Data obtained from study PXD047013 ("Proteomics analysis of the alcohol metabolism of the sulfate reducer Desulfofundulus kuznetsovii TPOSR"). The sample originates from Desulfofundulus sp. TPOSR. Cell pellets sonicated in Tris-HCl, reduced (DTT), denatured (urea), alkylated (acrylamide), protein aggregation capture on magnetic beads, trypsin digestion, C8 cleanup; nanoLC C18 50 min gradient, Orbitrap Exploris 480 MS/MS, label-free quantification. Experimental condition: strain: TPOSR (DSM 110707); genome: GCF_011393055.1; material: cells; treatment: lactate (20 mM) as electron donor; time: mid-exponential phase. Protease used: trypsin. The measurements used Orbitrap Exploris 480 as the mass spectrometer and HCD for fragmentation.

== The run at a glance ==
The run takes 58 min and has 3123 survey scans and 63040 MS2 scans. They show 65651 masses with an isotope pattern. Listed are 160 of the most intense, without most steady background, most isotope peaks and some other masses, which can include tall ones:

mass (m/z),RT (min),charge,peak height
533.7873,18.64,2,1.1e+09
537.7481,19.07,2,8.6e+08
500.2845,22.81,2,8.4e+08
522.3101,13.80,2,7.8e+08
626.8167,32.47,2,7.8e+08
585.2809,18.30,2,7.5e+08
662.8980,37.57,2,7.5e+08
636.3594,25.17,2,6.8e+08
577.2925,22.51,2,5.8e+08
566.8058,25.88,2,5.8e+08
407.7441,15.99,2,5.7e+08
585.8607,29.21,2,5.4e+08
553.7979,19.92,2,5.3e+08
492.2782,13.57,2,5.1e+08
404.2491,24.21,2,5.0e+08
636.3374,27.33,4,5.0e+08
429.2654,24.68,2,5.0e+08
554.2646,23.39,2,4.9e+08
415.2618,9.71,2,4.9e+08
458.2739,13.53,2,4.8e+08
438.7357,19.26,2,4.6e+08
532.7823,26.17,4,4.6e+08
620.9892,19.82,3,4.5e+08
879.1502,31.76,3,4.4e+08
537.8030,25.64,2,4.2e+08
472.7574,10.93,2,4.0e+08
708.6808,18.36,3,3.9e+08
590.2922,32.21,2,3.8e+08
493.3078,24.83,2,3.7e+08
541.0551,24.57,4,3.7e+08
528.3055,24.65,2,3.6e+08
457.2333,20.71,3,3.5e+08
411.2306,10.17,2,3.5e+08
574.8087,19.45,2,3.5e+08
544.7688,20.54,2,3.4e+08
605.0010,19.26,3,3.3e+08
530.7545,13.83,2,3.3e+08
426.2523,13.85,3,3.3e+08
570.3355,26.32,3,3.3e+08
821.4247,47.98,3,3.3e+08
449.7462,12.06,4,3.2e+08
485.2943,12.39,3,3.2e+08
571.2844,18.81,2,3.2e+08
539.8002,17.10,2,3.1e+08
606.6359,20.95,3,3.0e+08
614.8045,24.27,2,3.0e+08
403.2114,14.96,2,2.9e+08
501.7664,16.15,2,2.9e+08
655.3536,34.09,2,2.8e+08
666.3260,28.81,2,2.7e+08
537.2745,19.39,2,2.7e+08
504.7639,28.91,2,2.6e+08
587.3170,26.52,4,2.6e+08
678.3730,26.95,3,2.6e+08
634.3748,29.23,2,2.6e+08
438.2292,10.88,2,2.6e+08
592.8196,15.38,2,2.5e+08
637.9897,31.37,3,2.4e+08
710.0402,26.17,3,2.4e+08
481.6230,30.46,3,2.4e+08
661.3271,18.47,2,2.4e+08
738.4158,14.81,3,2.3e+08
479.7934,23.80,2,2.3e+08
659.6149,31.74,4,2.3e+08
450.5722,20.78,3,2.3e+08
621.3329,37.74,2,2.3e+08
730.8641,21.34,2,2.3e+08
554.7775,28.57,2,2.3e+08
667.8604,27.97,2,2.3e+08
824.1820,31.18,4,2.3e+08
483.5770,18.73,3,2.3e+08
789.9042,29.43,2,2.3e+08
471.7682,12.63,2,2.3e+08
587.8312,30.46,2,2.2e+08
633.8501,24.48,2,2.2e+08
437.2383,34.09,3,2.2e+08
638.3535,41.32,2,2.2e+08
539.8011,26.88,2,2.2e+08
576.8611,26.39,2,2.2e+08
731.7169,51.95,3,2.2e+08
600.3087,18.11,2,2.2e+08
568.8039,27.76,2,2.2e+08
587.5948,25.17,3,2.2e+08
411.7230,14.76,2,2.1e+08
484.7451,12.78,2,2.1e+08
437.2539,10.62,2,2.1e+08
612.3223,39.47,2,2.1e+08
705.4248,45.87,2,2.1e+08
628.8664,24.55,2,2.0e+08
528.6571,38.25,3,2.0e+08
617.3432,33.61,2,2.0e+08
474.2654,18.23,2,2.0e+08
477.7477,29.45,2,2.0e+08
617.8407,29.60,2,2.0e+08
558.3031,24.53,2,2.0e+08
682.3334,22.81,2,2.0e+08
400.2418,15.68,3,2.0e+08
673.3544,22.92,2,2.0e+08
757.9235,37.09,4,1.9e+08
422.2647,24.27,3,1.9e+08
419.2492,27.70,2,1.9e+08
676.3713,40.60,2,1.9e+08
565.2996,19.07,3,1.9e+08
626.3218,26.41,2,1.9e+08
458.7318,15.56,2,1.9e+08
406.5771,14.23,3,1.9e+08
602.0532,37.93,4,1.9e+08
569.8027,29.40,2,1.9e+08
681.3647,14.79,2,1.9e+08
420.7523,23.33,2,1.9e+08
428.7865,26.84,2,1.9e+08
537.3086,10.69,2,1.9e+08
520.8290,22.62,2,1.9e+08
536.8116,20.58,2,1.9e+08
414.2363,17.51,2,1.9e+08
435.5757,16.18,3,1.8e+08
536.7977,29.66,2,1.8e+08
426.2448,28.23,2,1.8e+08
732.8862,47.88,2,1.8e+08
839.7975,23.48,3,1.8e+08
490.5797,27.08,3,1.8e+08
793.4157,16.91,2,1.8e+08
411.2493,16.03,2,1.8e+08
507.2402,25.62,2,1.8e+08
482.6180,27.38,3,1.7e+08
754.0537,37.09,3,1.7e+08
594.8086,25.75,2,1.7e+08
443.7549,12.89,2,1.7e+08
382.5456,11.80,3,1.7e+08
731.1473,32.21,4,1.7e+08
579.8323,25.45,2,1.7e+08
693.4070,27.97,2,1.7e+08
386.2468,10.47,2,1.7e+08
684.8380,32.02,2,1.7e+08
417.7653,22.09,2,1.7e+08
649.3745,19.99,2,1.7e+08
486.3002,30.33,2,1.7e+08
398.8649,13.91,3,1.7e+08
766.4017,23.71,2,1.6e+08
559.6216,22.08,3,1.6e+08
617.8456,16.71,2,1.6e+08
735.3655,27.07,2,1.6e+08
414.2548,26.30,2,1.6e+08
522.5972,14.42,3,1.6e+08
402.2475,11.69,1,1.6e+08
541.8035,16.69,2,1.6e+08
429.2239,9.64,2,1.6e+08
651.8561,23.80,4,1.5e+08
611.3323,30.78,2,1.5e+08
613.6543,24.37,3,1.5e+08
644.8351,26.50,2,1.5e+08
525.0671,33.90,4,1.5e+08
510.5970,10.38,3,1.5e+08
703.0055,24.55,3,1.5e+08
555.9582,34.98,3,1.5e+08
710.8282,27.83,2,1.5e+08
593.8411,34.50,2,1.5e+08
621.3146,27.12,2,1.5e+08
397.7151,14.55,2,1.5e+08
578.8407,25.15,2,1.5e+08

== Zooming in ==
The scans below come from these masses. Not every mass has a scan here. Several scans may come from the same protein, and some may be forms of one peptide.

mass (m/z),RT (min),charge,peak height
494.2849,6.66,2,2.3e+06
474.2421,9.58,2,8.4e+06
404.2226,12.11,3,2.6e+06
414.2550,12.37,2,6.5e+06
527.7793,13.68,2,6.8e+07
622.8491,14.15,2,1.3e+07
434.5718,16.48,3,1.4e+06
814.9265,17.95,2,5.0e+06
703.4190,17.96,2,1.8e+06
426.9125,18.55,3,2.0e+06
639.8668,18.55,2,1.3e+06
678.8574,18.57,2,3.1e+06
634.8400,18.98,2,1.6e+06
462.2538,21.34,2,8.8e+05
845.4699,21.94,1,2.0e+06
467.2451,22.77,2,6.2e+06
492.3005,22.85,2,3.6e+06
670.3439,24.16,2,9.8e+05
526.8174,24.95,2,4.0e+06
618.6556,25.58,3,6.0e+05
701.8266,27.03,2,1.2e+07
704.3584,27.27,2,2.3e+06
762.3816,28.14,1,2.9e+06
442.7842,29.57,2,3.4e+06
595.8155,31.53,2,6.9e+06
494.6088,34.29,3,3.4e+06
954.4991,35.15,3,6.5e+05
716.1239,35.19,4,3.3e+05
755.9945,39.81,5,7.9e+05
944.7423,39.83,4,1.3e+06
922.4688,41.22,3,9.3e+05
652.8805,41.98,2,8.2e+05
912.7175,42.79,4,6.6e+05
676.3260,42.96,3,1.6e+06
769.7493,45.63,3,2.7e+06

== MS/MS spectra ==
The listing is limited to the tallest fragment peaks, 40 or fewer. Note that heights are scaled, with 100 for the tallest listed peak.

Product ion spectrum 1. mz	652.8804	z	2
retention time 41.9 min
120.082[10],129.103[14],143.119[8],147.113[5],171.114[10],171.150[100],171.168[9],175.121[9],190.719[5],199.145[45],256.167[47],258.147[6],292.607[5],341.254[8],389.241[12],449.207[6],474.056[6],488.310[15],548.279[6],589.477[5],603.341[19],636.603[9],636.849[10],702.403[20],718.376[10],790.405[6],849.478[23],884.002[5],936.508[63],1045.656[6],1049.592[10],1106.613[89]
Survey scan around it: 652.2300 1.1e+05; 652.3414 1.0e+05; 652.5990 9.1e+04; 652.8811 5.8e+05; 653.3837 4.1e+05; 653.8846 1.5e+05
Best match: VVGLSFVDVLEK
How sure: 99%
Other contenders: nothing close
Peak annotations: 120.082 imm. F, 129.103 y1-18, 143.119 internal-GL-28, 147.113 y1, 171.114 internal-GL, 171.150 a2, 199.145 b2, 256.167 b3, 258.147 y2-18, 389.241 y3, 449.207 internal-SFVD, 488.310 y4, 702.403 y6, 849.478 y7, 936.508 y8, 1049.592 y9, 1106.613 y10

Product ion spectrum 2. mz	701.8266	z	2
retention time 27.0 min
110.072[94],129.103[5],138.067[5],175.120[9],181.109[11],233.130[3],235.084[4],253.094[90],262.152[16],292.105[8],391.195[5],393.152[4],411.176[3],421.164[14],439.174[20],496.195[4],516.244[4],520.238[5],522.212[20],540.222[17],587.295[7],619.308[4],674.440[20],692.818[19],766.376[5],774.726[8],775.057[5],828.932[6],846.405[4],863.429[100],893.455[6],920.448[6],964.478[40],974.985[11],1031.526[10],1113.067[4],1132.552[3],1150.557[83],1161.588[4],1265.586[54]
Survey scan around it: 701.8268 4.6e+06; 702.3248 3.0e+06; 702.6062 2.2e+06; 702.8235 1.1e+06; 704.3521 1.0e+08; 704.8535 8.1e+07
Best match: HDWTPFVEESR
How sure: 99%
Other contenders: nothing close
Peak annotations: 110.072 imm. H, 175.120 y1, 235.084 b2-18, 253.094 b2, 262.152 y2, 391.195 y3, 411.176 a3, 421.164 b3-18, 439.174 b3, 520.238 y4, 522.212 b4-18, 540.222 b4, 619.308 y5, 692.818 precursor-18^2, 766.376 y6, 846.405 y7-17, 863.429 y7, 964.478 y8, 1132.552 y9-18, 1150.557 y9, 1265.586 y10

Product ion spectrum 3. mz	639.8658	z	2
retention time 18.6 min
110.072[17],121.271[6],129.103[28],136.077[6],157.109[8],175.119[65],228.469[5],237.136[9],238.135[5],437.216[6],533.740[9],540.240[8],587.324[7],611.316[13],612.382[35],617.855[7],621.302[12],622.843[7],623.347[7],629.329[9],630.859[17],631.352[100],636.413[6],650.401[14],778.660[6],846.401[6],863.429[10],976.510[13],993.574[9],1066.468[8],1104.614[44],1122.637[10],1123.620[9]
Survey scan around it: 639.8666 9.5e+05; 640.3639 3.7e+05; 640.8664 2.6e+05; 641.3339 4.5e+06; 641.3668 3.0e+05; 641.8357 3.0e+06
Best match: RETLEAYIKR
How sure: 99%
Other contenders: nothing close
Peak annotations: 136.077 imm. Y, 157.109 y1-18, 175.119 y1, 611.316 b5-18, 629.329 b5, 630.859 precursor-18^2, 631.352 precursor-17^2, 650.401 y5, 846.401 b7-17, 863.429 b7, 976.510 b8, 993.574 y8, 1104.614 b9, 1122.637 y9

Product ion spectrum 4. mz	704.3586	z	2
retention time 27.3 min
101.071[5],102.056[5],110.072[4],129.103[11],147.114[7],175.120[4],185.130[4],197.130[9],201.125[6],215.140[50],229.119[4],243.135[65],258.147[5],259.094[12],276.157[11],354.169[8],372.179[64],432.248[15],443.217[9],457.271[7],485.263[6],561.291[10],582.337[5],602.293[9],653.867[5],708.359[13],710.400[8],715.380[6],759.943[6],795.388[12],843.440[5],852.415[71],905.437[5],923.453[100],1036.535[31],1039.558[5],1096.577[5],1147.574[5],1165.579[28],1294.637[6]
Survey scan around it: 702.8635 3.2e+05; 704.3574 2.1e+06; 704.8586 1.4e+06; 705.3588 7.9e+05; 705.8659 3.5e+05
Best match: LEEIAGSFEGVEK
How sure: 99%
Other contenders: nothing close
Peak annotations: 102.056 imm. E, 129.103 y1-18, 147.114 y1, 185.130 internal-IA, 201.125 internal-VE-28, 215.140 a2, 229.119 internal-VE, 243.135 b2, 258.147 y2-18, 259.094 internal-EE, 276.157 y2, 354.169 b3-18, 372.179 b3, 432.248 y4, 443.217 internal-EEIA, 457.271 a4, 485.263 b4, 561.291 y5, 708.359 y6, 795.388 y7, 852.415 y8, 905.437 y9-18, 923.453 y9, 1036.535 y10, 1147.574 y11-18, 1165.579 y11

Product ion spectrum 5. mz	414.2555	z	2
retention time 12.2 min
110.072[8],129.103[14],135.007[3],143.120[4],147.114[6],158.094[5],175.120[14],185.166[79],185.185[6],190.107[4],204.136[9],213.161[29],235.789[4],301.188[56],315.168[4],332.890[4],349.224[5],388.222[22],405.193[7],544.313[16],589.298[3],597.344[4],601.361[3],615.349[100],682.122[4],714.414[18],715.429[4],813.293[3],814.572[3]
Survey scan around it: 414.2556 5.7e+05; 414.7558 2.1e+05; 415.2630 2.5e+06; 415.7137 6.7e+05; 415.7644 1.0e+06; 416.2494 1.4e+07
Best match: IVAGVSPGK
How sure: 99%
Other contenders: nothing close
Peak annotations: 129.103 y1-18, 147.114 y1, 185.166 a2, 204.136 y2, 213.161 b2, 301.188 y3, 315.168 internal-AGVS, 388.222 y4, 544.313 y6, 597.344 y7-18, 615.349 y7, 714.414 y8

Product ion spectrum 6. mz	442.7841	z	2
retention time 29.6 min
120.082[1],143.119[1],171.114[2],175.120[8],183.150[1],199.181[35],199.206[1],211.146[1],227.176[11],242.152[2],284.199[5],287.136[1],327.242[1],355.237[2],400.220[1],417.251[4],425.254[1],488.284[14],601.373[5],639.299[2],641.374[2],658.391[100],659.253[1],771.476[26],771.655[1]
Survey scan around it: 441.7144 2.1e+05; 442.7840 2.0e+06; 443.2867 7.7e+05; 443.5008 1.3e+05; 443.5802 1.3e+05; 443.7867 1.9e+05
Best match: ILGLAIER
How sure: 99%
Other contenders: nothing close
Peak annotations: 143.119 internal-LG-28, 171.114 internal-LG, 175.120 y1, 199.181 a2, 227.176 b2, 242.152 internal-GLA, 284.199 b3, 287.136 y2-17, 355.237 internal-LGLA, 400.220 y3-17, 417.251 y3, 488.284 y4, 601.373 y5, 658.391 y6, 771.476 y7

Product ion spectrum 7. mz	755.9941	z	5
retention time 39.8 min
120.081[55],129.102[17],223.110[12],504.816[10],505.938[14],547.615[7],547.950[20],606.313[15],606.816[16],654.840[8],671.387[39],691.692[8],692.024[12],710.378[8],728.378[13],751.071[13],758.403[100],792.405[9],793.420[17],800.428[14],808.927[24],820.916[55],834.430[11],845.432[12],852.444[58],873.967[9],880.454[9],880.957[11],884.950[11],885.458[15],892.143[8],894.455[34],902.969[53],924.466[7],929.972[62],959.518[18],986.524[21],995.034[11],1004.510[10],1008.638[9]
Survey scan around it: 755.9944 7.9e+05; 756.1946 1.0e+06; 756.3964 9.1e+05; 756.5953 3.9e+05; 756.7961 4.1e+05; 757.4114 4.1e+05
Best match: KIVNETQFHNPFQGFALTSTPSEIRFDPLTGQR
How sure: 90%
Other contenders: nothing close
Peak annotations: 120.081 imm. F, 505.938 y13^3, 547.615 b14^3, 606.313 b10^2, 606.816 b10^2 iso1, 654.840 b11^2, 671.387 y6, 691.692 b18^3, 692.024 b18^3 iso1, 728.378 b12^2, 758.403 y13^2, 792.405 b13^2, 808.927 y14^2, 820.916 b14^2, 852.444 y15^2, 894.455 b15^2, 902.969 y16^2, 929.972 b16^2, 959.518 y17^2, 986.524 b17^2, 995.034 y18^2

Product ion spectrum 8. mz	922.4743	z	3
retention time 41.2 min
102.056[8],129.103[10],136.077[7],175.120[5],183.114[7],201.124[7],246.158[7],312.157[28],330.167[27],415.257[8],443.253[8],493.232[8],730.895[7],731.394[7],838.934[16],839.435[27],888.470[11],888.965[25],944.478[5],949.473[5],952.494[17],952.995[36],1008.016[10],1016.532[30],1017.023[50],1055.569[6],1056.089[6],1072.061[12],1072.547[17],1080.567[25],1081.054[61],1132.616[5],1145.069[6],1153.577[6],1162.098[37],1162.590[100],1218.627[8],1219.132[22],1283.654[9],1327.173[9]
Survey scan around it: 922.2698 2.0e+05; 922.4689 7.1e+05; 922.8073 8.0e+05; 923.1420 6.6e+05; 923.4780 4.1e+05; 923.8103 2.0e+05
Best match: LSEIYQQQVSELERISGLTSEEAR
How sure: 99%
Other contenders: nothing close
Peak annotations: 102.056 imm. E, 136.077 imm. Y, 175.120 y1, 183.114 b2-18, 201.124 b2, 246.158 y2, 312.157 b3-18, 330.167 b3, 415.257 a4, 443.253 b4, 493.232 internal-SEIY, 730.895 y13^2, 731.394 y13^2 iso1, 838.934 y15^2, 839.435 y15^2 iso1, 888.470 y16^2, 949.473 y9, 952.494 b16^2, 952.995 b16^2 iso1, 1008.016 y18-17^2, 1016.532 y18^2, 1072.061 y19-17^2, 1072.547 b9-17, 1080.567 y19^2, 1153.577 y20-17^2, 1162.098 y20^2, 1162.590 y20^2 iso1, 1218.627 y11

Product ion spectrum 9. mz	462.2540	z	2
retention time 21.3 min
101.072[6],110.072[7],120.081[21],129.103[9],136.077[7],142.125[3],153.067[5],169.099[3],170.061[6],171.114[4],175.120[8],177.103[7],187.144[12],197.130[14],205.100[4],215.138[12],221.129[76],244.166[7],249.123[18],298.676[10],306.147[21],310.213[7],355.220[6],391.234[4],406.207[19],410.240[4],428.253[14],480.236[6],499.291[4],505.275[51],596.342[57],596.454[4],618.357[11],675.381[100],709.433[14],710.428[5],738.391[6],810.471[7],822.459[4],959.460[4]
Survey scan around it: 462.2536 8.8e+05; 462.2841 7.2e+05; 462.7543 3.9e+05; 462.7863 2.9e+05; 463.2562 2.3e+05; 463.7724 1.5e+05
Best match: TFGIVSSGR
How sure: 99%
Other contenders: nothing close
Peak annotations: 120.081 imm. F, 171.114 internal-GI, 175.120 y1, 177.103 internal-FG-28, 205.100 internal-FG, 221.129 a2, 249.123 b2, 306.147 b3, 406.207 y4, 505.275 y5, 618.357 y6, 675.381 y7, 822.459 y8

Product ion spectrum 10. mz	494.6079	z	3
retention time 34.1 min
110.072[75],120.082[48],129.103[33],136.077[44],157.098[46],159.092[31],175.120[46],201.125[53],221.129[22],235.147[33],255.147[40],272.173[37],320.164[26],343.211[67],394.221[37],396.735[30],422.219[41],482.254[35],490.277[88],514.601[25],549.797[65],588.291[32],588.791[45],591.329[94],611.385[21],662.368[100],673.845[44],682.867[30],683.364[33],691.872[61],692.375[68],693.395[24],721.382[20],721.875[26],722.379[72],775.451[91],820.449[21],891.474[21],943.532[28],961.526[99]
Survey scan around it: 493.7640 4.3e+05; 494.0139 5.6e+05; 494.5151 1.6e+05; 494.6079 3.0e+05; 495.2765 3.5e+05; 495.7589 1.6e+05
Best match: VGNIHWLATFAPR
How sure: 99%
Other contenders: nothing close
Peak annotations: 110.072 imm. H, 120.082 imm. F, 129.103 a2, 157.098 b2, 159.092 imm. W, 175.120 y1, 255.147 y2-17, 272.173 y2, 320.164 internal-ATF, 343.211 y3, 422.219 internal-GNIH, 490.277 y4, 549.797 y9^2, 591.329 y5, 662.368 y6, 682.867 y12-18^2, 683.364 y12-17^2, 691.872 y12^2, 692.375 y12^2 iso1, 775.451 y7, 820.449 b7, 891.474 b8, 943.532 y8-18, 961.526 y8

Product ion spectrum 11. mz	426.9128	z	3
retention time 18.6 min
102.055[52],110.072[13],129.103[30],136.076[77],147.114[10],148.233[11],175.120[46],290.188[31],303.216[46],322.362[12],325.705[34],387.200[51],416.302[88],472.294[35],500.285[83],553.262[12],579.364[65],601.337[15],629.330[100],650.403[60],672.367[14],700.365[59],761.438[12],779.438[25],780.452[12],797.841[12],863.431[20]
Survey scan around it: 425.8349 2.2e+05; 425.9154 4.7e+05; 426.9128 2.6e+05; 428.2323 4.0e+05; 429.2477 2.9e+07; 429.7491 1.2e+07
Same neutral mass as scan 3, at another charge and at about the same time. The peaks in common include scan 3's b5, b7, y1 and y5.
Best match: RETLEAYIKR
How sure: 99%
Other contenders: nothing close
Peak annotations: 102.055 imm. E, 136.076 imm. Y, 175.120 y1, 290.188 y4^2, 303.216 y2, 325.705 y5^2, 387.200 b3, 416.302 y3, 472.294 a4, 500.285 b4, 579.364 y4, 601.337 a5, 629.330 b5, 650.403 y5, 672.367 a6, 700.365 b6, 761.438 y6-18, 779.438 y6, 863.431 b7

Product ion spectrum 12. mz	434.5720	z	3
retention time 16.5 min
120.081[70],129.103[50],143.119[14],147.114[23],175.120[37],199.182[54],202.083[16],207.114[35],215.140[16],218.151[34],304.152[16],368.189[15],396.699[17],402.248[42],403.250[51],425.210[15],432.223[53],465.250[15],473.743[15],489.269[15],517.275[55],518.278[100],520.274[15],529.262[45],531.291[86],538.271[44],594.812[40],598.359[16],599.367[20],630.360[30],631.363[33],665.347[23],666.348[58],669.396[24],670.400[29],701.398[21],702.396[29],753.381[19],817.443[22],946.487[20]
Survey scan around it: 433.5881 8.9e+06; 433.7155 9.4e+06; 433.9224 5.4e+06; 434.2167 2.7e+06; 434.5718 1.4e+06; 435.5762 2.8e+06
Best match: IIEEAEKAAEAK
How sure: 99%
Other contenders: nothing close
Peak annotations: 129.103 y1-18, 147.114 y1, 199.182 a2, 218.151 y2, 473.743 y9^2, 489.269 y5, 529.262 y10-18^2, 538.271 y10^2, 594.812 y11^2, 817.443 y8, 946.487 y9
Probably co-isolated: LKDAAVAVVQER (3+), giving 175.120 y1, 432.223 y3, 531.291 y4, 598.359 b6, 630.360 y5, 669.396 b7, 701.398 y6

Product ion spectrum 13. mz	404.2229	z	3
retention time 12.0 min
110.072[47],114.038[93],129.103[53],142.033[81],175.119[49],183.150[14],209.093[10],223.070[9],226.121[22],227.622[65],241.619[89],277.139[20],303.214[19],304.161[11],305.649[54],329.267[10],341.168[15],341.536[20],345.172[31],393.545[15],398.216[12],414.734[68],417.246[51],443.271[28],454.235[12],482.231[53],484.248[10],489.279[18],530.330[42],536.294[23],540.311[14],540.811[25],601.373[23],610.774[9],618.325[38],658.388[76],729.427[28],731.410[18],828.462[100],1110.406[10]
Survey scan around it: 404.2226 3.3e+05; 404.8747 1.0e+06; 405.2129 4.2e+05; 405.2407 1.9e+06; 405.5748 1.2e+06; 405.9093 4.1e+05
Best match: RMGHAGAIIER
How sure: 99%
Other contenders: nothing close
Peak annotations: 110.072 imm. H, 175.119 y1, 241.619 b4^2, 277.139 b5^2, 304.161 y2, 305.649 b6^2, 341.168 b7^2, 345.172 b3, 398.216 precursor-18^3, 417.246 y3, 454.235 a4, 482.231 b4, 530.330 y4, 601.373 y5, 658.388 y6, 729.427 y7

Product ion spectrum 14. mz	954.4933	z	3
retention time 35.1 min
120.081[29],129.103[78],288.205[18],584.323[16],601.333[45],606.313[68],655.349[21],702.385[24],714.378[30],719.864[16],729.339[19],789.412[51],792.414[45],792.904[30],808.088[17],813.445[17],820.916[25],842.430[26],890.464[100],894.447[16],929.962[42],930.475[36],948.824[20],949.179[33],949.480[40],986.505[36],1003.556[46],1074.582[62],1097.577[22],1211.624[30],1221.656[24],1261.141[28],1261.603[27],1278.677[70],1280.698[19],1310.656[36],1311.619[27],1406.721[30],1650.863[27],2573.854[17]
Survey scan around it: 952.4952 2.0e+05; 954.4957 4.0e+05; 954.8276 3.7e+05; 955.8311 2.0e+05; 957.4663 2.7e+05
Relative to scan 7, this peptide measures about 914.48 Da lighter. Recurring here: that scan's b10^2, b13^2, b14^2, b15^2, b16^2 and b17^2.
Best match: KIVNETQFHNPFQGFALTSTPSEIR
How sure: 99%
Other contenders: nothing close
Peak annotations: 120.081 imm. F, 288.205 y2, 601.333 y5, 606.313 b10^2, 702.385 y6, 719.864 b12-17^2, 789.412 y7, 792.414 b13^2, 813.445 b7, 820.916 b14^2, 890.464 y8, 894.447 b15^2, 929.962 b16^2, 948.824 precursor-17^3, 986.505 b17^2, 1003.556 y9, 1074.582 y10, 1097.577 b9, 1211.624 b10, 1221.656 y11, 1278.677 y12, 1310.656 y23^2, 1406.721 y13, 1650.863 y15

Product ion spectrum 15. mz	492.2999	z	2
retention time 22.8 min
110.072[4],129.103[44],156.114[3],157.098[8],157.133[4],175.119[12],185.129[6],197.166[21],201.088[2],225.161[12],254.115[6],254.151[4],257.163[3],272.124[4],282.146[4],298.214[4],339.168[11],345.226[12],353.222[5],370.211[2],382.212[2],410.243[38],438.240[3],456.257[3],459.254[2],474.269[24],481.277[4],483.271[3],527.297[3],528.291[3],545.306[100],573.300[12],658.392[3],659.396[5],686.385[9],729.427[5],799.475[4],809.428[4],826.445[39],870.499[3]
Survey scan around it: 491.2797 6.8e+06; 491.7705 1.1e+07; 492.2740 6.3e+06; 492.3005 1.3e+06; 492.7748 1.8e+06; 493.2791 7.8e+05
Best match: IAILGGPGTGK
How sure: 90%
Other contenders: nothing close
Peak annotations: 129.103 y1-18, 157.133 a2, 185.129 b2, 298.214 b3, 459.254 y5, 573.300 y7, 686.385 y8, 799.475 y9, 870.499 y10

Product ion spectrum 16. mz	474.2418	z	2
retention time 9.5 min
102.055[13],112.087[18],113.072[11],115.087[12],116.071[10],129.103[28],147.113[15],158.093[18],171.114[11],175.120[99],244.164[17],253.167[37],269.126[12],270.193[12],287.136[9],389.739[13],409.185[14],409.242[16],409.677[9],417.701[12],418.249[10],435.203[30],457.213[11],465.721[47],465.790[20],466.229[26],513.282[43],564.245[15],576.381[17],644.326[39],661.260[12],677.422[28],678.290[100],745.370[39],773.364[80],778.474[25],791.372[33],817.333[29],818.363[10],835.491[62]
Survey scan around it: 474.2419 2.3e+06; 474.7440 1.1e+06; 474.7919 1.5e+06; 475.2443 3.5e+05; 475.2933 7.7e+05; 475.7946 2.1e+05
Best match: LRNEMER
How sure: 99%
Other contenders: nothing close
Peak annotations: 102.055 imm. E, 112.087 imm. R-17, 158.093 y1-17, 175.120 y1, 253.167 b2-17, 270.193 b2, 287.136 y2-17, 409.185 y6-17^2, 417.701 y6^2, 435.203 y3, 513.282 b4, 564.245 y4, 644.326 b5, 661.260 y5-17, 678.290 y5, 745.370 a6, 773.364 b6

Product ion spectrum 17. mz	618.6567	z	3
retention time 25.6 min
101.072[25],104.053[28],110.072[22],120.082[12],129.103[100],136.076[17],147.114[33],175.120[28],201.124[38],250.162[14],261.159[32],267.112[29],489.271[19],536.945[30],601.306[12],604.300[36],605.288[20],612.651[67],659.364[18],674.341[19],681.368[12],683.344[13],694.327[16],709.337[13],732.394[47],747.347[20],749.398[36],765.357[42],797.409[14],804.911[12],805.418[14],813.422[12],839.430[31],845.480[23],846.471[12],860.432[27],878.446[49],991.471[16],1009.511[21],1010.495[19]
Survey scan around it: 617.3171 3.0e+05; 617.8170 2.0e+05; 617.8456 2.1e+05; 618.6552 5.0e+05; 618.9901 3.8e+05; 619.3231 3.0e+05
Best match: EVQHEAALMIKDVENK
How sure: 99%
Other contenders: nothing close
Peak annotations: 101.072 imm. Q, 104.053 imm. M, 110.072 imm. H, 129.103 y1-18, 147.114 y1, 201.124 a2, 261.159 y2, 267.112 internal-HE, 489.271 y4, 604.300 y5, 612.651 precursor-18^3, 674.341 b12-18^2, 683.344 b12^2, 694.327 b6, 732.394 y6, 747.347 b7-18, 749.398 y13^2, 765.357 b7, 797.409 b14^2, 804.911 y14-17^2, 805.418 y14-17^2 iso1, 813.422 y14^2, 845.480 y7, 860.432 b8-18, 878.446 b8, 991.471 b9-18

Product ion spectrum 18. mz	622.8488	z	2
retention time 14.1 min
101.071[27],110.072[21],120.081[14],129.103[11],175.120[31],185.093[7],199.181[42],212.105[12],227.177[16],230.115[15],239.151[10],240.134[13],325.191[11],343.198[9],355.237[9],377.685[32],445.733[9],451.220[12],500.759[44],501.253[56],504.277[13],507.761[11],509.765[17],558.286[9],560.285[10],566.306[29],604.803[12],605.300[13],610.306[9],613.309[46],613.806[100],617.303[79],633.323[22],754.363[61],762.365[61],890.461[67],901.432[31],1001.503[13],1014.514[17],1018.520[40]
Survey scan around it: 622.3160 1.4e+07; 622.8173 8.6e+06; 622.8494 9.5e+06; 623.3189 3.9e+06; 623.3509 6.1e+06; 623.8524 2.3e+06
Best match: LLQKEETLDR
How sure: 99%
Other contenders: nothing close
Peak annotations: 101.071 imm. Q, 175.120 y1, 199.181 a2, 227.177 b2, 355.237 b3, 445.733 y7^2, 500.759 y8-18^2, 501.253 y8-17^2, 504.277 y4, 509.765 y8^2, 566.306 y9^2, 633.323 y5, 762.365 y6, 890.461 y7, 1001.503 y8-17, 1018.520 y8
Probably co-isolated: QTLFHGGAQER (2+), giving 230.115 b2, 343.198 b3, 560.285 y5, 617.303 y6, 754.363 y7, 901.432 y8, 1014.514 y9

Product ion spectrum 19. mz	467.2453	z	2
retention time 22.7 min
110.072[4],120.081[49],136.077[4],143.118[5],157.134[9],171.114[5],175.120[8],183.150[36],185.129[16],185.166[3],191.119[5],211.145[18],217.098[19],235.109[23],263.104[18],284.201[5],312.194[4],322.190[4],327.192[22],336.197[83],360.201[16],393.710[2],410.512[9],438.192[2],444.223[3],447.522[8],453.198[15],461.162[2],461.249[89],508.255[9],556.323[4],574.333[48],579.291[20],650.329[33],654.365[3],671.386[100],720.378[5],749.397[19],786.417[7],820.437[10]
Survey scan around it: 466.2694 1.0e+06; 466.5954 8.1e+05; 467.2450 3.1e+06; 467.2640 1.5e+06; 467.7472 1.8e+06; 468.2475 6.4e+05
Best match: FDPLTGQR
How sure: 99%
Other contenders: nothing close
Peak annotations: 120.081 imm. F, 175.120 y1, 183.150 internal-PL-28, 211.145 internal-PL, 235.109 a2, 263.104 b2, 312.194 internal-PLT, 327.192 y6-18^2, 336.197 y6^2, 360.201 y3, 393.710 y7^2, 444.223 y4-17, 461.249 y4, 556.323 y5-18, 574.333 y5, 654.365 y6-17, 671.386 y6, 786.417 y7

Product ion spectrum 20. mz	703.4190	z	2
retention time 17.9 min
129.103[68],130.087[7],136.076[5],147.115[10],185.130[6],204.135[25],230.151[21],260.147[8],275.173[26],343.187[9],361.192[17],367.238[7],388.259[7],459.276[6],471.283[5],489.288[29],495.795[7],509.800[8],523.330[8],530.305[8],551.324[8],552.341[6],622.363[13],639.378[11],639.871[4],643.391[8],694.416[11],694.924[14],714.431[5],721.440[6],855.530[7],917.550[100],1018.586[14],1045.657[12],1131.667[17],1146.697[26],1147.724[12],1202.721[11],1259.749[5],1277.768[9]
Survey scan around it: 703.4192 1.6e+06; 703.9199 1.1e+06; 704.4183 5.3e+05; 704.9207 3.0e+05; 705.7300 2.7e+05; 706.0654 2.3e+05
Best match: KMTKPVVAYIAGK
How sure: 99%
Other contenders: nothing close
Peak annotations: 129.103 y1-18, 130.087 y1-17, 136.076 imm. Y, 147.115 y1, 185.130 internal-IA, 204.135 y2, 230.151 internal-TK, 260.147 b2, 275.173 y3, 343.187 b3-18, 361.192 b3, 367.238 internal-PVVA, 388.259 y4, 459.276 y9^2, 471.283 b4-18, 489.288 b4, 509.800 b9^2, 523.330 y10^2, 530.305 internal-PVVAY, 551.324 y5, 622.363 y6, 639.378 y12^2, 643.391 internal-PVVAYI, 694.416 precursor-18^2, 694.924 precursor-18^2 iso1, 721.440 y7, 855.530 b8, 917.550 y9, 1018.586 b9, 1045.657 y10, 1131.667 b10, 1146.697 y11, 1202.721 b11, 1259.749 b12

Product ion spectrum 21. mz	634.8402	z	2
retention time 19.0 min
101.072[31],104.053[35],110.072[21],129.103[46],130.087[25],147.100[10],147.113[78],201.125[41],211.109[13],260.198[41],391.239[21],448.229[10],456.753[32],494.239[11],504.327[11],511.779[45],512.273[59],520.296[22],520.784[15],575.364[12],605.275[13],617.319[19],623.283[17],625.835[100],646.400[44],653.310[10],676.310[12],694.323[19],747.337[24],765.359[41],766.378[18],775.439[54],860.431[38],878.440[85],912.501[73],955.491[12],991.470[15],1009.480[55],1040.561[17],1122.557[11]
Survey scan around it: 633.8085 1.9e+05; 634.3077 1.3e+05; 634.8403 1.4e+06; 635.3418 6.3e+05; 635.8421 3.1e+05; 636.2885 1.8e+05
Against scan 17, the neutral mass is about 585.28 Da lighter. Recurring here: scan 17's b6, b7, b8 and y1. Shifted by that mass, divided by the ion's charge: that scan's y7 to 260.198 (y2 here), y13^2 to 456.753 (y8^2 here), y14^2 to 520.784 (y9^2 here).
Best match: EVQHEAALMIK
How sure: 99%
Other contenders: nothing close
Peak annotations: 101.072 imm. Q, 104.053 imm. M, 110.072 imm. H, 129.103 y1-18, 130.087 y1-17, 147.113 y1, 201.125 a2, 211.109 b2-18, 260.198 y2, 391.239 y3, 456.753 y8^2, 494.239 b4, 504.327 y4, 511.779 y9-18^2, 512.273 y9-17^2, 520.784 y9^2, 575.364 y5, 605.275 b5-18, 623.283 b5, 625.835 precursor-18^2, 646.400 y6, 676.310 b6-18, 694.323 b6, 747.337 b7-18, 765.359 b7, 775.439 y7, 860.431 b8-18, 878.440 b8, 912.501 y8, 991.470 b9-18, 1009.480 b9, 1040.561 y9, 1122.557 b10

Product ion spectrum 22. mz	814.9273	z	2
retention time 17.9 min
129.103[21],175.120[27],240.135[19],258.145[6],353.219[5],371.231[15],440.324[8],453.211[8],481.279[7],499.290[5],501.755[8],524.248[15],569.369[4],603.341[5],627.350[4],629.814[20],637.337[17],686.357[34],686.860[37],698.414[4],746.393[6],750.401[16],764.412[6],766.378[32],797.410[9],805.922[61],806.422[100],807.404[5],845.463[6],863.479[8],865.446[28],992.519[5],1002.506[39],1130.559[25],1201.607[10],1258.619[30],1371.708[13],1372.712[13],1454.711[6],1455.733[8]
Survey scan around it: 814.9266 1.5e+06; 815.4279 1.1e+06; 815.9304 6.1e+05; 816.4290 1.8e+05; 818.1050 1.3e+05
Best match: KELQM(+15.99)LSDLPAET(-18.01)R
How sure: 15%
Other contenders: KELQM(+15.99)LSD(-18.01)LPAETR - 10%; KELQM(+15.99)LSDLPAE(-18.01)TR - 5%; KELQM(+15.99)LS(-18.01)DLPAETR - 5%
The peaks do not settle the modification site.
Peak annotations for the first candidate: 175.120 y1, 240.135 b2-18, 258.145 b2, 353.219 b3-18, 371.231 b3, 481.279 b4-18, 499.290 b4, 629.814 y11^2, 686.357 b12^2, 686.860 b12^2 iso1, 766.378 y7-17, 805.922 precursor-18^2, 806.422 precursor-17^2, 1130.559 y10, 1258.619 y11, 1371.708 b12, 1372.712 b12 iso1, 1454.711 b13

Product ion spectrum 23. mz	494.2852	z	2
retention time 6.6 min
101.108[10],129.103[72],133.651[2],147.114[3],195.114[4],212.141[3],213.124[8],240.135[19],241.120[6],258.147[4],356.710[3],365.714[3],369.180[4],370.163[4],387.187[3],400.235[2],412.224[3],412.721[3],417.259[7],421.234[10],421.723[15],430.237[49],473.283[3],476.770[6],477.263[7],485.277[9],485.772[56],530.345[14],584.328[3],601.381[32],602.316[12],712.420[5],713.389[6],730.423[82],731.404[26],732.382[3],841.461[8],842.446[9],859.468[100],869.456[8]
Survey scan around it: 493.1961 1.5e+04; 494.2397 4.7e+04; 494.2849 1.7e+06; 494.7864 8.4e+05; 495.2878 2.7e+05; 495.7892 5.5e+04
Best match: KEEALNRK
How sure: 99%
Other contenders: nothing close
Peak annotations: 101.108 a1, 129.103 y1-18, 147.114 y1, 240.135 b2-18, 241.120 b2-17, 258.147 b2, 356.710 y6-18^2, 365.714 y6^2, 369.180 b3-18, 370.163 b3-17, 387.187 b3, 400.235 y3-17, 412.224 b7-18^2, 412.721 b7-17^2, 417.259 y3, 421.234 b7^2, 421.723 y7-17^2, 430.237 y7^2, 485.277 precursor-18^2, 485.772 precursor-17^2, 530.345 y4, 601.381 y5, 712.420 y6-18, 713.389 y6-17, 730.423 y6, 841.461 b7, 842.446 y7-17, 859.468 y7

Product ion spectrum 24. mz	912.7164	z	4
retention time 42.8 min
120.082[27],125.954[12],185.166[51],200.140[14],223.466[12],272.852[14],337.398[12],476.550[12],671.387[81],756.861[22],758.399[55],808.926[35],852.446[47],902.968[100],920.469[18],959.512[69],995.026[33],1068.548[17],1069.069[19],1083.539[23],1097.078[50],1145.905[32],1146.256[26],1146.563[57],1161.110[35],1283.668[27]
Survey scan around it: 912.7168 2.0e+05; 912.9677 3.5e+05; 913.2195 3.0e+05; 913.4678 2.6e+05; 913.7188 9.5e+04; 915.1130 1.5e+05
Compared with scan 7, this peptide measures about 128.10 Da lighter. Shared peaks include scan 7's y6, y13^2, y14^2, y15^2, y16^2, y17^2 and y18^2. Shifted by that mass, divided by the ion's charge: that scan's b14^2 to 756.861 (b13^2 here).
Best match: IVNETQFHNPFQGFALTSTPSEIRFDPLTGQR
How sure: 90%
Other contenders: nothing close
Peak annotations: 120.082 imm. F, 185.166 a2, 671.387 y6, 756.861 b13^2, 758.399 y13^2, 808.926 y14^2, 852.446 y15^2, 902.968 y16^2, 959.512 y17^2, 995.026 y18^2, 1068.548 y19^2, 1083.539 b9, 1097.078 y20^2, 1145.905 y30^3, 1161.110 y21^2

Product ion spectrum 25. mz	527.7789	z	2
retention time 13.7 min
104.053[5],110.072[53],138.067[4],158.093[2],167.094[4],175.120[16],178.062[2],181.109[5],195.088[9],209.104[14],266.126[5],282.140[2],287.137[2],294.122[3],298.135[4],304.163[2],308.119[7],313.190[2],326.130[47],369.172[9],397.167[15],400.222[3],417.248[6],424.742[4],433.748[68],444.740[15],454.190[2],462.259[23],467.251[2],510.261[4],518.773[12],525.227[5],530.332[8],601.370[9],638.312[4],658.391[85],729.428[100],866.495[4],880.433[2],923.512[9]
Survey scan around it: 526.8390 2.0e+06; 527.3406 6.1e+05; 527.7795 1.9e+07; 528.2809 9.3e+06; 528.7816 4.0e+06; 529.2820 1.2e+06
Compared with scan 13, the neutral mass is about 156.10 Da lighter. Shared peaks include scan 13's y1, y2, y3, y4, y5, y6 and y7. Moved by the same mass: scan 13's b4 to 326.130 (b3 here).
Best match: MGHAGAIIER
How sure: 99%
Other contenders: nothing close
Peak annotations: 104.053 imm. M, 110.072 imm. H, 158.093 y1-17, 167.094 internal-GH-28, 175.120 y1, 181.109 internal-HA-28, 195.088 internal-GH, 209.104 internal-HA, 266.126 internal-GHA, 287.137 y2-17, 298.135 a3, 304.163 y2, 308.119 b3-18, 313.190 internal-AGAI, 326.130 b3, 369.172 a4, 397.167 b4, 400.222 y3-17, 417.248 y3, 424.742 y8-18^2, 433.748 y8^2, 454.190 b5, 462.259 y9^2, 518.773 precursor-18^2, 525.227 b6, 530.332 y4, 601.370 y5, 638.312 b7, 658.391 y6, 729.428 y7, 866.495 y8, 880.433 b9, 923.512 y9

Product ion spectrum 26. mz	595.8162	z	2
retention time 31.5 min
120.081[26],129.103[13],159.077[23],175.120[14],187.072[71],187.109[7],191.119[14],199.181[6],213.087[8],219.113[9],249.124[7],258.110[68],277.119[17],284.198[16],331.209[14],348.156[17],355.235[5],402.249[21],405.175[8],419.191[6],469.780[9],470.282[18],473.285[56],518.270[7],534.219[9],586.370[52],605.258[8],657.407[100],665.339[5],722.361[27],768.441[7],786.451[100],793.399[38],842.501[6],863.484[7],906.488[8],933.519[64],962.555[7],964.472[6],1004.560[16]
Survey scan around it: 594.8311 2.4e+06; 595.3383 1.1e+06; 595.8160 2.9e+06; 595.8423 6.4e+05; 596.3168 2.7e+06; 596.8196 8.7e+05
Best match: DAAFEAIAAGVR
How sure: 99%
Other contenders: nothing close
Peak annotations: 120.081 imm. F, 159.077 a2, 175.120 y1, 187.072 b2, 191.119 internal-AF-28, 219.113 internal-AF, 249.124 internal-FE-28, 258.110 b3, 277.119 internal-FE, 331.209 y3, 348.156 internal-AFE, 402.249 y4, 405.175 b4, 473.285 y5, 534.219 b5, 586.370 y6, 605.258 b6, 657.407 y7, 768.441 y8-18, 786.451 y8, 933.519 y9, 1004.560 y10

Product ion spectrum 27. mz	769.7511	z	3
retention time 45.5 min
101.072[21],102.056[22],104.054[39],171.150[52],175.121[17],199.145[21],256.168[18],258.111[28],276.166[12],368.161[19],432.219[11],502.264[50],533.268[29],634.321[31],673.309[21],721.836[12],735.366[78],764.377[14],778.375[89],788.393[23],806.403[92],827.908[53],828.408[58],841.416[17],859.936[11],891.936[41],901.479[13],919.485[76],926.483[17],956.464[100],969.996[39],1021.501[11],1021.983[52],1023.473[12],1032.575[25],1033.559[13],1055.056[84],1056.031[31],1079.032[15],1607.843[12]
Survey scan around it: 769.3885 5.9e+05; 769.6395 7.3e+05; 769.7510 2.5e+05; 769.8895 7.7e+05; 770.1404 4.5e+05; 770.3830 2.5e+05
Best match: VVGLSFVDVLEKFEKDPETR
How sure: 90%
Other contenders: nothing close
Peak annotations: 102.056 imm. E, 171.150 a2, 175.121 y1, 199.145 b2, 256.168 b3, 276.166 y2, 502.264 y4, 926.483 y15^2, 969.996 y16^2, 1021.501 y8, 1055.056 y18^2

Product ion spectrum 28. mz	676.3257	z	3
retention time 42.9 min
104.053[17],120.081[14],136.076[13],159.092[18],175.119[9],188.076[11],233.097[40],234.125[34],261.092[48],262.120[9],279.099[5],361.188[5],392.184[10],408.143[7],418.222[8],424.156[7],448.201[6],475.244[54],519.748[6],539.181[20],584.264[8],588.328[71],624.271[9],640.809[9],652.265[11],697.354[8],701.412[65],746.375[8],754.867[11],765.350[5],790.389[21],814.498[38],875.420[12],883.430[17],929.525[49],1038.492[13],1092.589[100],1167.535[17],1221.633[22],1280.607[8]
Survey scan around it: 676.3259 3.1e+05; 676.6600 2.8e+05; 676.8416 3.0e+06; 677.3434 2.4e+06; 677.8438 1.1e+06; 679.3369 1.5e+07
Best match: NFWADLLEYEQEKGER
How sure: 99%
Other contenders: nothing close
Peak annotations: 120.081 imm. F, 136.076 imm. Y, 159.092 imm. W, 175.119 y1, 234.125 a2, 262.120 b2, 361.188 y3, 448.201 b3, 519.748 y8^2, 584.264 y9^2, 640.809 y10^2, 697.354 y11^2, 746.375 y6, 754.867 y12^2, 790.389 y13^2, 875.420 y7, 883.430 y14^2, 1038.492 y8, 1167.535 y9, 1280.607 y10

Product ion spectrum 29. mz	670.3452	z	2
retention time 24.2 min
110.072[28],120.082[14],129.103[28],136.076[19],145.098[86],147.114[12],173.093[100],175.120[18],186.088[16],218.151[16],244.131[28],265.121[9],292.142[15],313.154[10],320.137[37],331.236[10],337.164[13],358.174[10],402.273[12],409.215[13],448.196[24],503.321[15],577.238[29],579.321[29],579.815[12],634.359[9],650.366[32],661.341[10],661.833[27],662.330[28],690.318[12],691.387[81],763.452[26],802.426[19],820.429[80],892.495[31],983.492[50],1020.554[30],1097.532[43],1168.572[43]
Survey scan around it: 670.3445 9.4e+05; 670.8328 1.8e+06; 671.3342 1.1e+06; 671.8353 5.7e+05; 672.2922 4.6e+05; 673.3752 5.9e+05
Best match: (-17.03)-QAHQELAGIYAR
How sure: 99%
Other contenders: nothing close
Peak annotations: 110.072 imm. H, 136.076 imm. Y, 175.120 y1, 292.142 a3, 320.137 b3, 337.164 internal-AHQ, 409.215 y3, 448.196 b4, 577.238 b5, 579.321 y5, 650.366 y6, 661.341 precursor-18^2, 661.833 precursor-17^2, 662.330 a6, 690.318 b6, 763.452 y7, 892.495 y8, 1020.554 y9

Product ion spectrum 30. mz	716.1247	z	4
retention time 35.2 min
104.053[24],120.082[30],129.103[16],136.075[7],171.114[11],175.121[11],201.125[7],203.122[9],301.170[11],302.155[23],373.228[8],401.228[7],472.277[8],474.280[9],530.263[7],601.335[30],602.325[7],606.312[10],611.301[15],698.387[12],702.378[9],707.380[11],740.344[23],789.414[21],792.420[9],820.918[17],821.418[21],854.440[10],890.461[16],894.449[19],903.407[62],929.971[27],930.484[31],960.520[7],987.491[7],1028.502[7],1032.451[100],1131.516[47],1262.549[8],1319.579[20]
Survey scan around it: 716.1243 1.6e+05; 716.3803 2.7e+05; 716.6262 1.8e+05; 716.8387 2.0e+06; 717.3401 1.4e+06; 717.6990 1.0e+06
The same neutral mass as scan 14, at another charge and at about the same time. The peaks in common include that scan's b10^2, b14^2, b15^2, b16^2, y5, y6, y7 and y8.
Best match: KIVNETQFHNPFQGFALTSTPSEIR
How sure: 90%
Other contenders: nothing close
Peak annotations: 120.082 imm. F, 175.121 y1, 301.170 y5^2, 601.335 y5, 602.325 y11-18^2, 606.312 b10^2, 702.378 y6, 789.414 y7, 820.918 b14^2, 821.418 b14^2 iso1, 890.461 y8, 894.449 b15^2, 929.971 b16^2, 960.520 b8
Probably co-isolated: IGMVEYESFMAR (2+), giving 171.114 b2, 302.155 b3, 530.263 b5, 611.301 y5, 740.344 y6, 903.407 y7, 1032.451 y8, 1131.516 y9, 1319.579 y11

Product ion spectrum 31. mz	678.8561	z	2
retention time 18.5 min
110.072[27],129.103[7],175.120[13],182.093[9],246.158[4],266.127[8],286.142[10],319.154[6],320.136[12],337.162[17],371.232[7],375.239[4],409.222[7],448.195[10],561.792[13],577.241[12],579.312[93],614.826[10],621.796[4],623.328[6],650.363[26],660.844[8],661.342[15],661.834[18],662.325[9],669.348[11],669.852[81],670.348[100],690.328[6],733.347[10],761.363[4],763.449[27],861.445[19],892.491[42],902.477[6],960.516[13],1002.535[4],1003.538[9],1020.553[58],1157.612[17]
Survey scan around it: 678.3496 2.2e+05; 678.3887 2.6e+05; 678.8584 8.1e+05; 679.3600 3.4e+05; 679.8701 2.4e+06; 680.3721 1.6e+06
Against scan 29, this peptide measures about 17.02 Da heavier. Shared peaks include that scan's y1, y3, y6, y7, y8 and y9. Shifted by that mass: that scan's b3 to 337.162.
Best match: QAHQELAGIYAR
How sure: 99%
Other contenders: nothing close
Peak annotations: 110.072 imm. H, 175.120 y1, 182.093 b2-18, 246.158 y2, 266.127 internal-HQ, 319.154 b3-18, 320.136 b3-17, 337.162 b3, 409.222 y3, 448.195 b4-17, 577.241 b5-17, 579.312 y10^2, 614.826 y11^2, 650.363 y6, 669.852 precursor-18^2, 670.348 precursor-17^2, 690.328 b6-17, 761.363 b7-17, 763.449 y7, 892.491 y8, 1002.535 y9-18, 1003.538 y9-17, 1020.553 y9, 1157.612 y10

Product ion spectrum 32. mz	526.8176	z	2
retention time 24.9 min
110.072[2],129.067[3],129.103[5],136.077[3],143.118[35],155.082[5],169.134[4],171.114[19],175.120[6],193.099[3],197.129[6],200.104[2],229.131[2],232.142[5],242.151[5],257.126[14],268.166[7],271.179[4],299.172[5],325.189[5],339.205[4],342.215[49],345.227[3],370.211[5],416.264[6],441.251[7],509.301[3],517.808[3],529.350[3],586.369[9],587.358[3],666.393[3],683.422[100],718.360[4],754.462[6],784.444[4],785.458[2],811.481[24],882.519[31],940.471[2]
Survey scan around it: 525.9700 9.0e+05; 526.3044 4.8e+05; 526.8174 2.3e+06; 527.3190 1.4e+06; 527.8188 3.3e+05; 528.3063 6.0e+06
Best match: GIAGAPGIAIGR
How sure: 99%
Other contenders: nothing close
Peak annotations: 129.067 internal-AG, 143.118 a2, 155.082 internal-PG, 171.114 b2, 175.120 y1, 200.104 internal-AGA, 232.142 y2, 242.151 b3, 268.166 internal-PGI, 271.179 a4, 299.172 b4, 339.205 internal-APGI, 342.215 y7^2, 345.227 y3, 370.211 b5, 416.264 y4, 517.808 precursor-18^2, 529.350 y5, 586.369 y6, 666.393 y7-17, 683.422 y7, 754.462 y8, 811.481 y9, 882.519 y10

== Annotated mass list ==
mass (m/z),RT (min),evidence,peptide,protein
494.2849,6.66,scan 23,KEEALNRK,rny
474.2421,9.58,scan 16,LRNEMER,rny
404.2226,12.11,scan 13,RMGHAGAIIER,sucD
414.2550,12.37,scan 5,IVAGVSPGK,sucD
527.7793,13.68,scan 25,MGHAGAIIER,sucD
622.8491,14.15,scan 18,LLQKEETLDR,rny
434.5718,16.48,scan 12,IIEEAEKAAEAK,rny
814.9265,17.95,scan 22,KELQM(+15.99)LSDLPAET(-18.01)R (only a guess),"a variant or close relative of Phosphoenolpyruvate-protein phosphotransferase (A0A1M6J0X3), if the peptide is right"
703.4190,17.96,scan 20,KMTKPVVAYIAGK,sucD
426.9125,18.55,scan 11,RETLEAYIKR,rny
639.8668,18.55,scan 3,RETLEAYIKR,rny
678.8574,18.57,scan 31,QAHQELAGIYAR,Phosphoenolpyruvate-protein phosphotransferase (A0A1M6J0X3)
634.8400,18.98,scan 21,EVQHEAALMIK,rny
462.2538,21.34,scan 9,TFGIVSSGR,sucD
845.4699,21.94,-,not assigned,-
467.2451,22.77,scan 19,FDPLTGQR,Galactose-1-phosphate uridylyltransferase (A0A1M6DGM1)
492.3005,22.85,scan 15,IAILGGPGTGK,AAA domain-containing protein (A0A1M6IJX8)
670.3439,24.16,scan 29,(-17.03)-QAHQELAGIYAR,Phosphoenolpyruvate-protein phosphotransferase (A0A1M6J0X3)
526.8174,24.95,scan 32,GIAGAPGIAIGR,Phosphoenolpyruvate-protein phosphotransferase (A0A1M6J0X3)
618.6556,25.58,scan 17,EVQHEAALMIKDVENK,rny
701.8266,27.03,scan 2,HDWTPFVEESR,Galactose-1-phosphate uridylyltransferase (A0A1M6DGM1)
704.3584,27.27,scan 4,LEEIAGSFEGVEK,rny
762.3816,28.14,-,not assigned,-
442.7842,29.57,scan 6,ILGLAIER,Phosphoenolpyruvate-protein phosphotransferase (A0A1M6J0X3)
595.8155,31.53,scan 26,DAAFEAIAAGVR,sucD
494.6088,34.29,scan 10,VGNIHWLATFAPR,Galactose-1-phosphate uridylyltransferase (A0A1M6DGM1)
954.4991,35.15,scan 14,KIVNETQFHNPFQGFALTSTPSEIR,Galactose-1-phosphate uridylyltransferase (A0A1M6DGM1)
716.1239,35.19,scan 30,KIVNETQFHNPFQGFALTSTPSEIR,Galactose-1-phosphate uridylyltransferase (A0A1M6DGM1)
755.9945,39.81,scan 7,KIVNETQFHNPFQGFALTSTPSEIRFDPLTGQR,Galactose-1-phosphate uridylyltransferase (A0A1M6DGM1)
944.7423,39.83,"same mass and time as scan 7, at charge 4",KIVNETQFHNPFQGFALTSTPSEIRFDPLTGQR,Galactose-1-phosphate uridylyltransferase (A0A1M6DGM1)
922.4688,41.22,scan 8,LSEIYQQQVSELERISGLTSEEAR,rny
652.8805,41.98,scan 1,VVGLSFVDVLEK,sucD
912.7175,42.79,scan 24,IVNETQFHNPFQGFALTSTPSEIRFDPLTGQR,Galactose-1-phosphate uridylyltransferase (A0A1M6DGM1)
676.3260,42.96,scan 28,NFWADLLEYEQEKGER,Galactose-1-phosphate uridylyltransferase (A0A1M6DGM1)
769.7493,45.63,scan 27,VVGLSFVDVLEKFEKDPETR,sucD

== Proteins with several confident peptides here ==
- Scans 1, 5, 9, 13, 20, 25, 26 and 27: 8 peptides of Succinate--CoA ligase [ADP-forming] subunit alpha (sucD, A0A1M6BJV2, Desulfofundulus thermosubterraneus). These scans cover residues 35-43, 80-91, 124-132, 183-202, 224-236 and 243-253 of its 288 residues.
- Scans 2, 7, 10, 14, 19, 24, 28 and 30: 7 peptides of Galactose-1-phosphate uridylyltransferase (SAMN02745219_00899, A0A1M6DGM1, Desulfofundulus thermosubterraneus). These scans cover residues 7-39, 53-63, 203-218 and 223-235 of its 342 residues.
- Scans 3, 4, 8, 11, 12, 16, 17, 18, 21 and 23: 9 peptides of Ribonuclease Y (rny, A0A1M6B8V6, Desulfofundulus thermosubterraneus). These scans cover residues 42-53, 68-74, 90-99, 107-114, 125-148, 158-173, 427-436 and 440-452 of its 512 residues.
- Scans 6, 29, 31 and 32: 3 peptides of Phosphoenolpyruvate-protein phosphotransferase (SAMN02745219_02478, A0A1M6J0X3, Desulfofundulus thermosubterraneus). These scans cover residues 4-15, 49-60 and 175-182 of its 575 residues. Scan 22 may belong here too.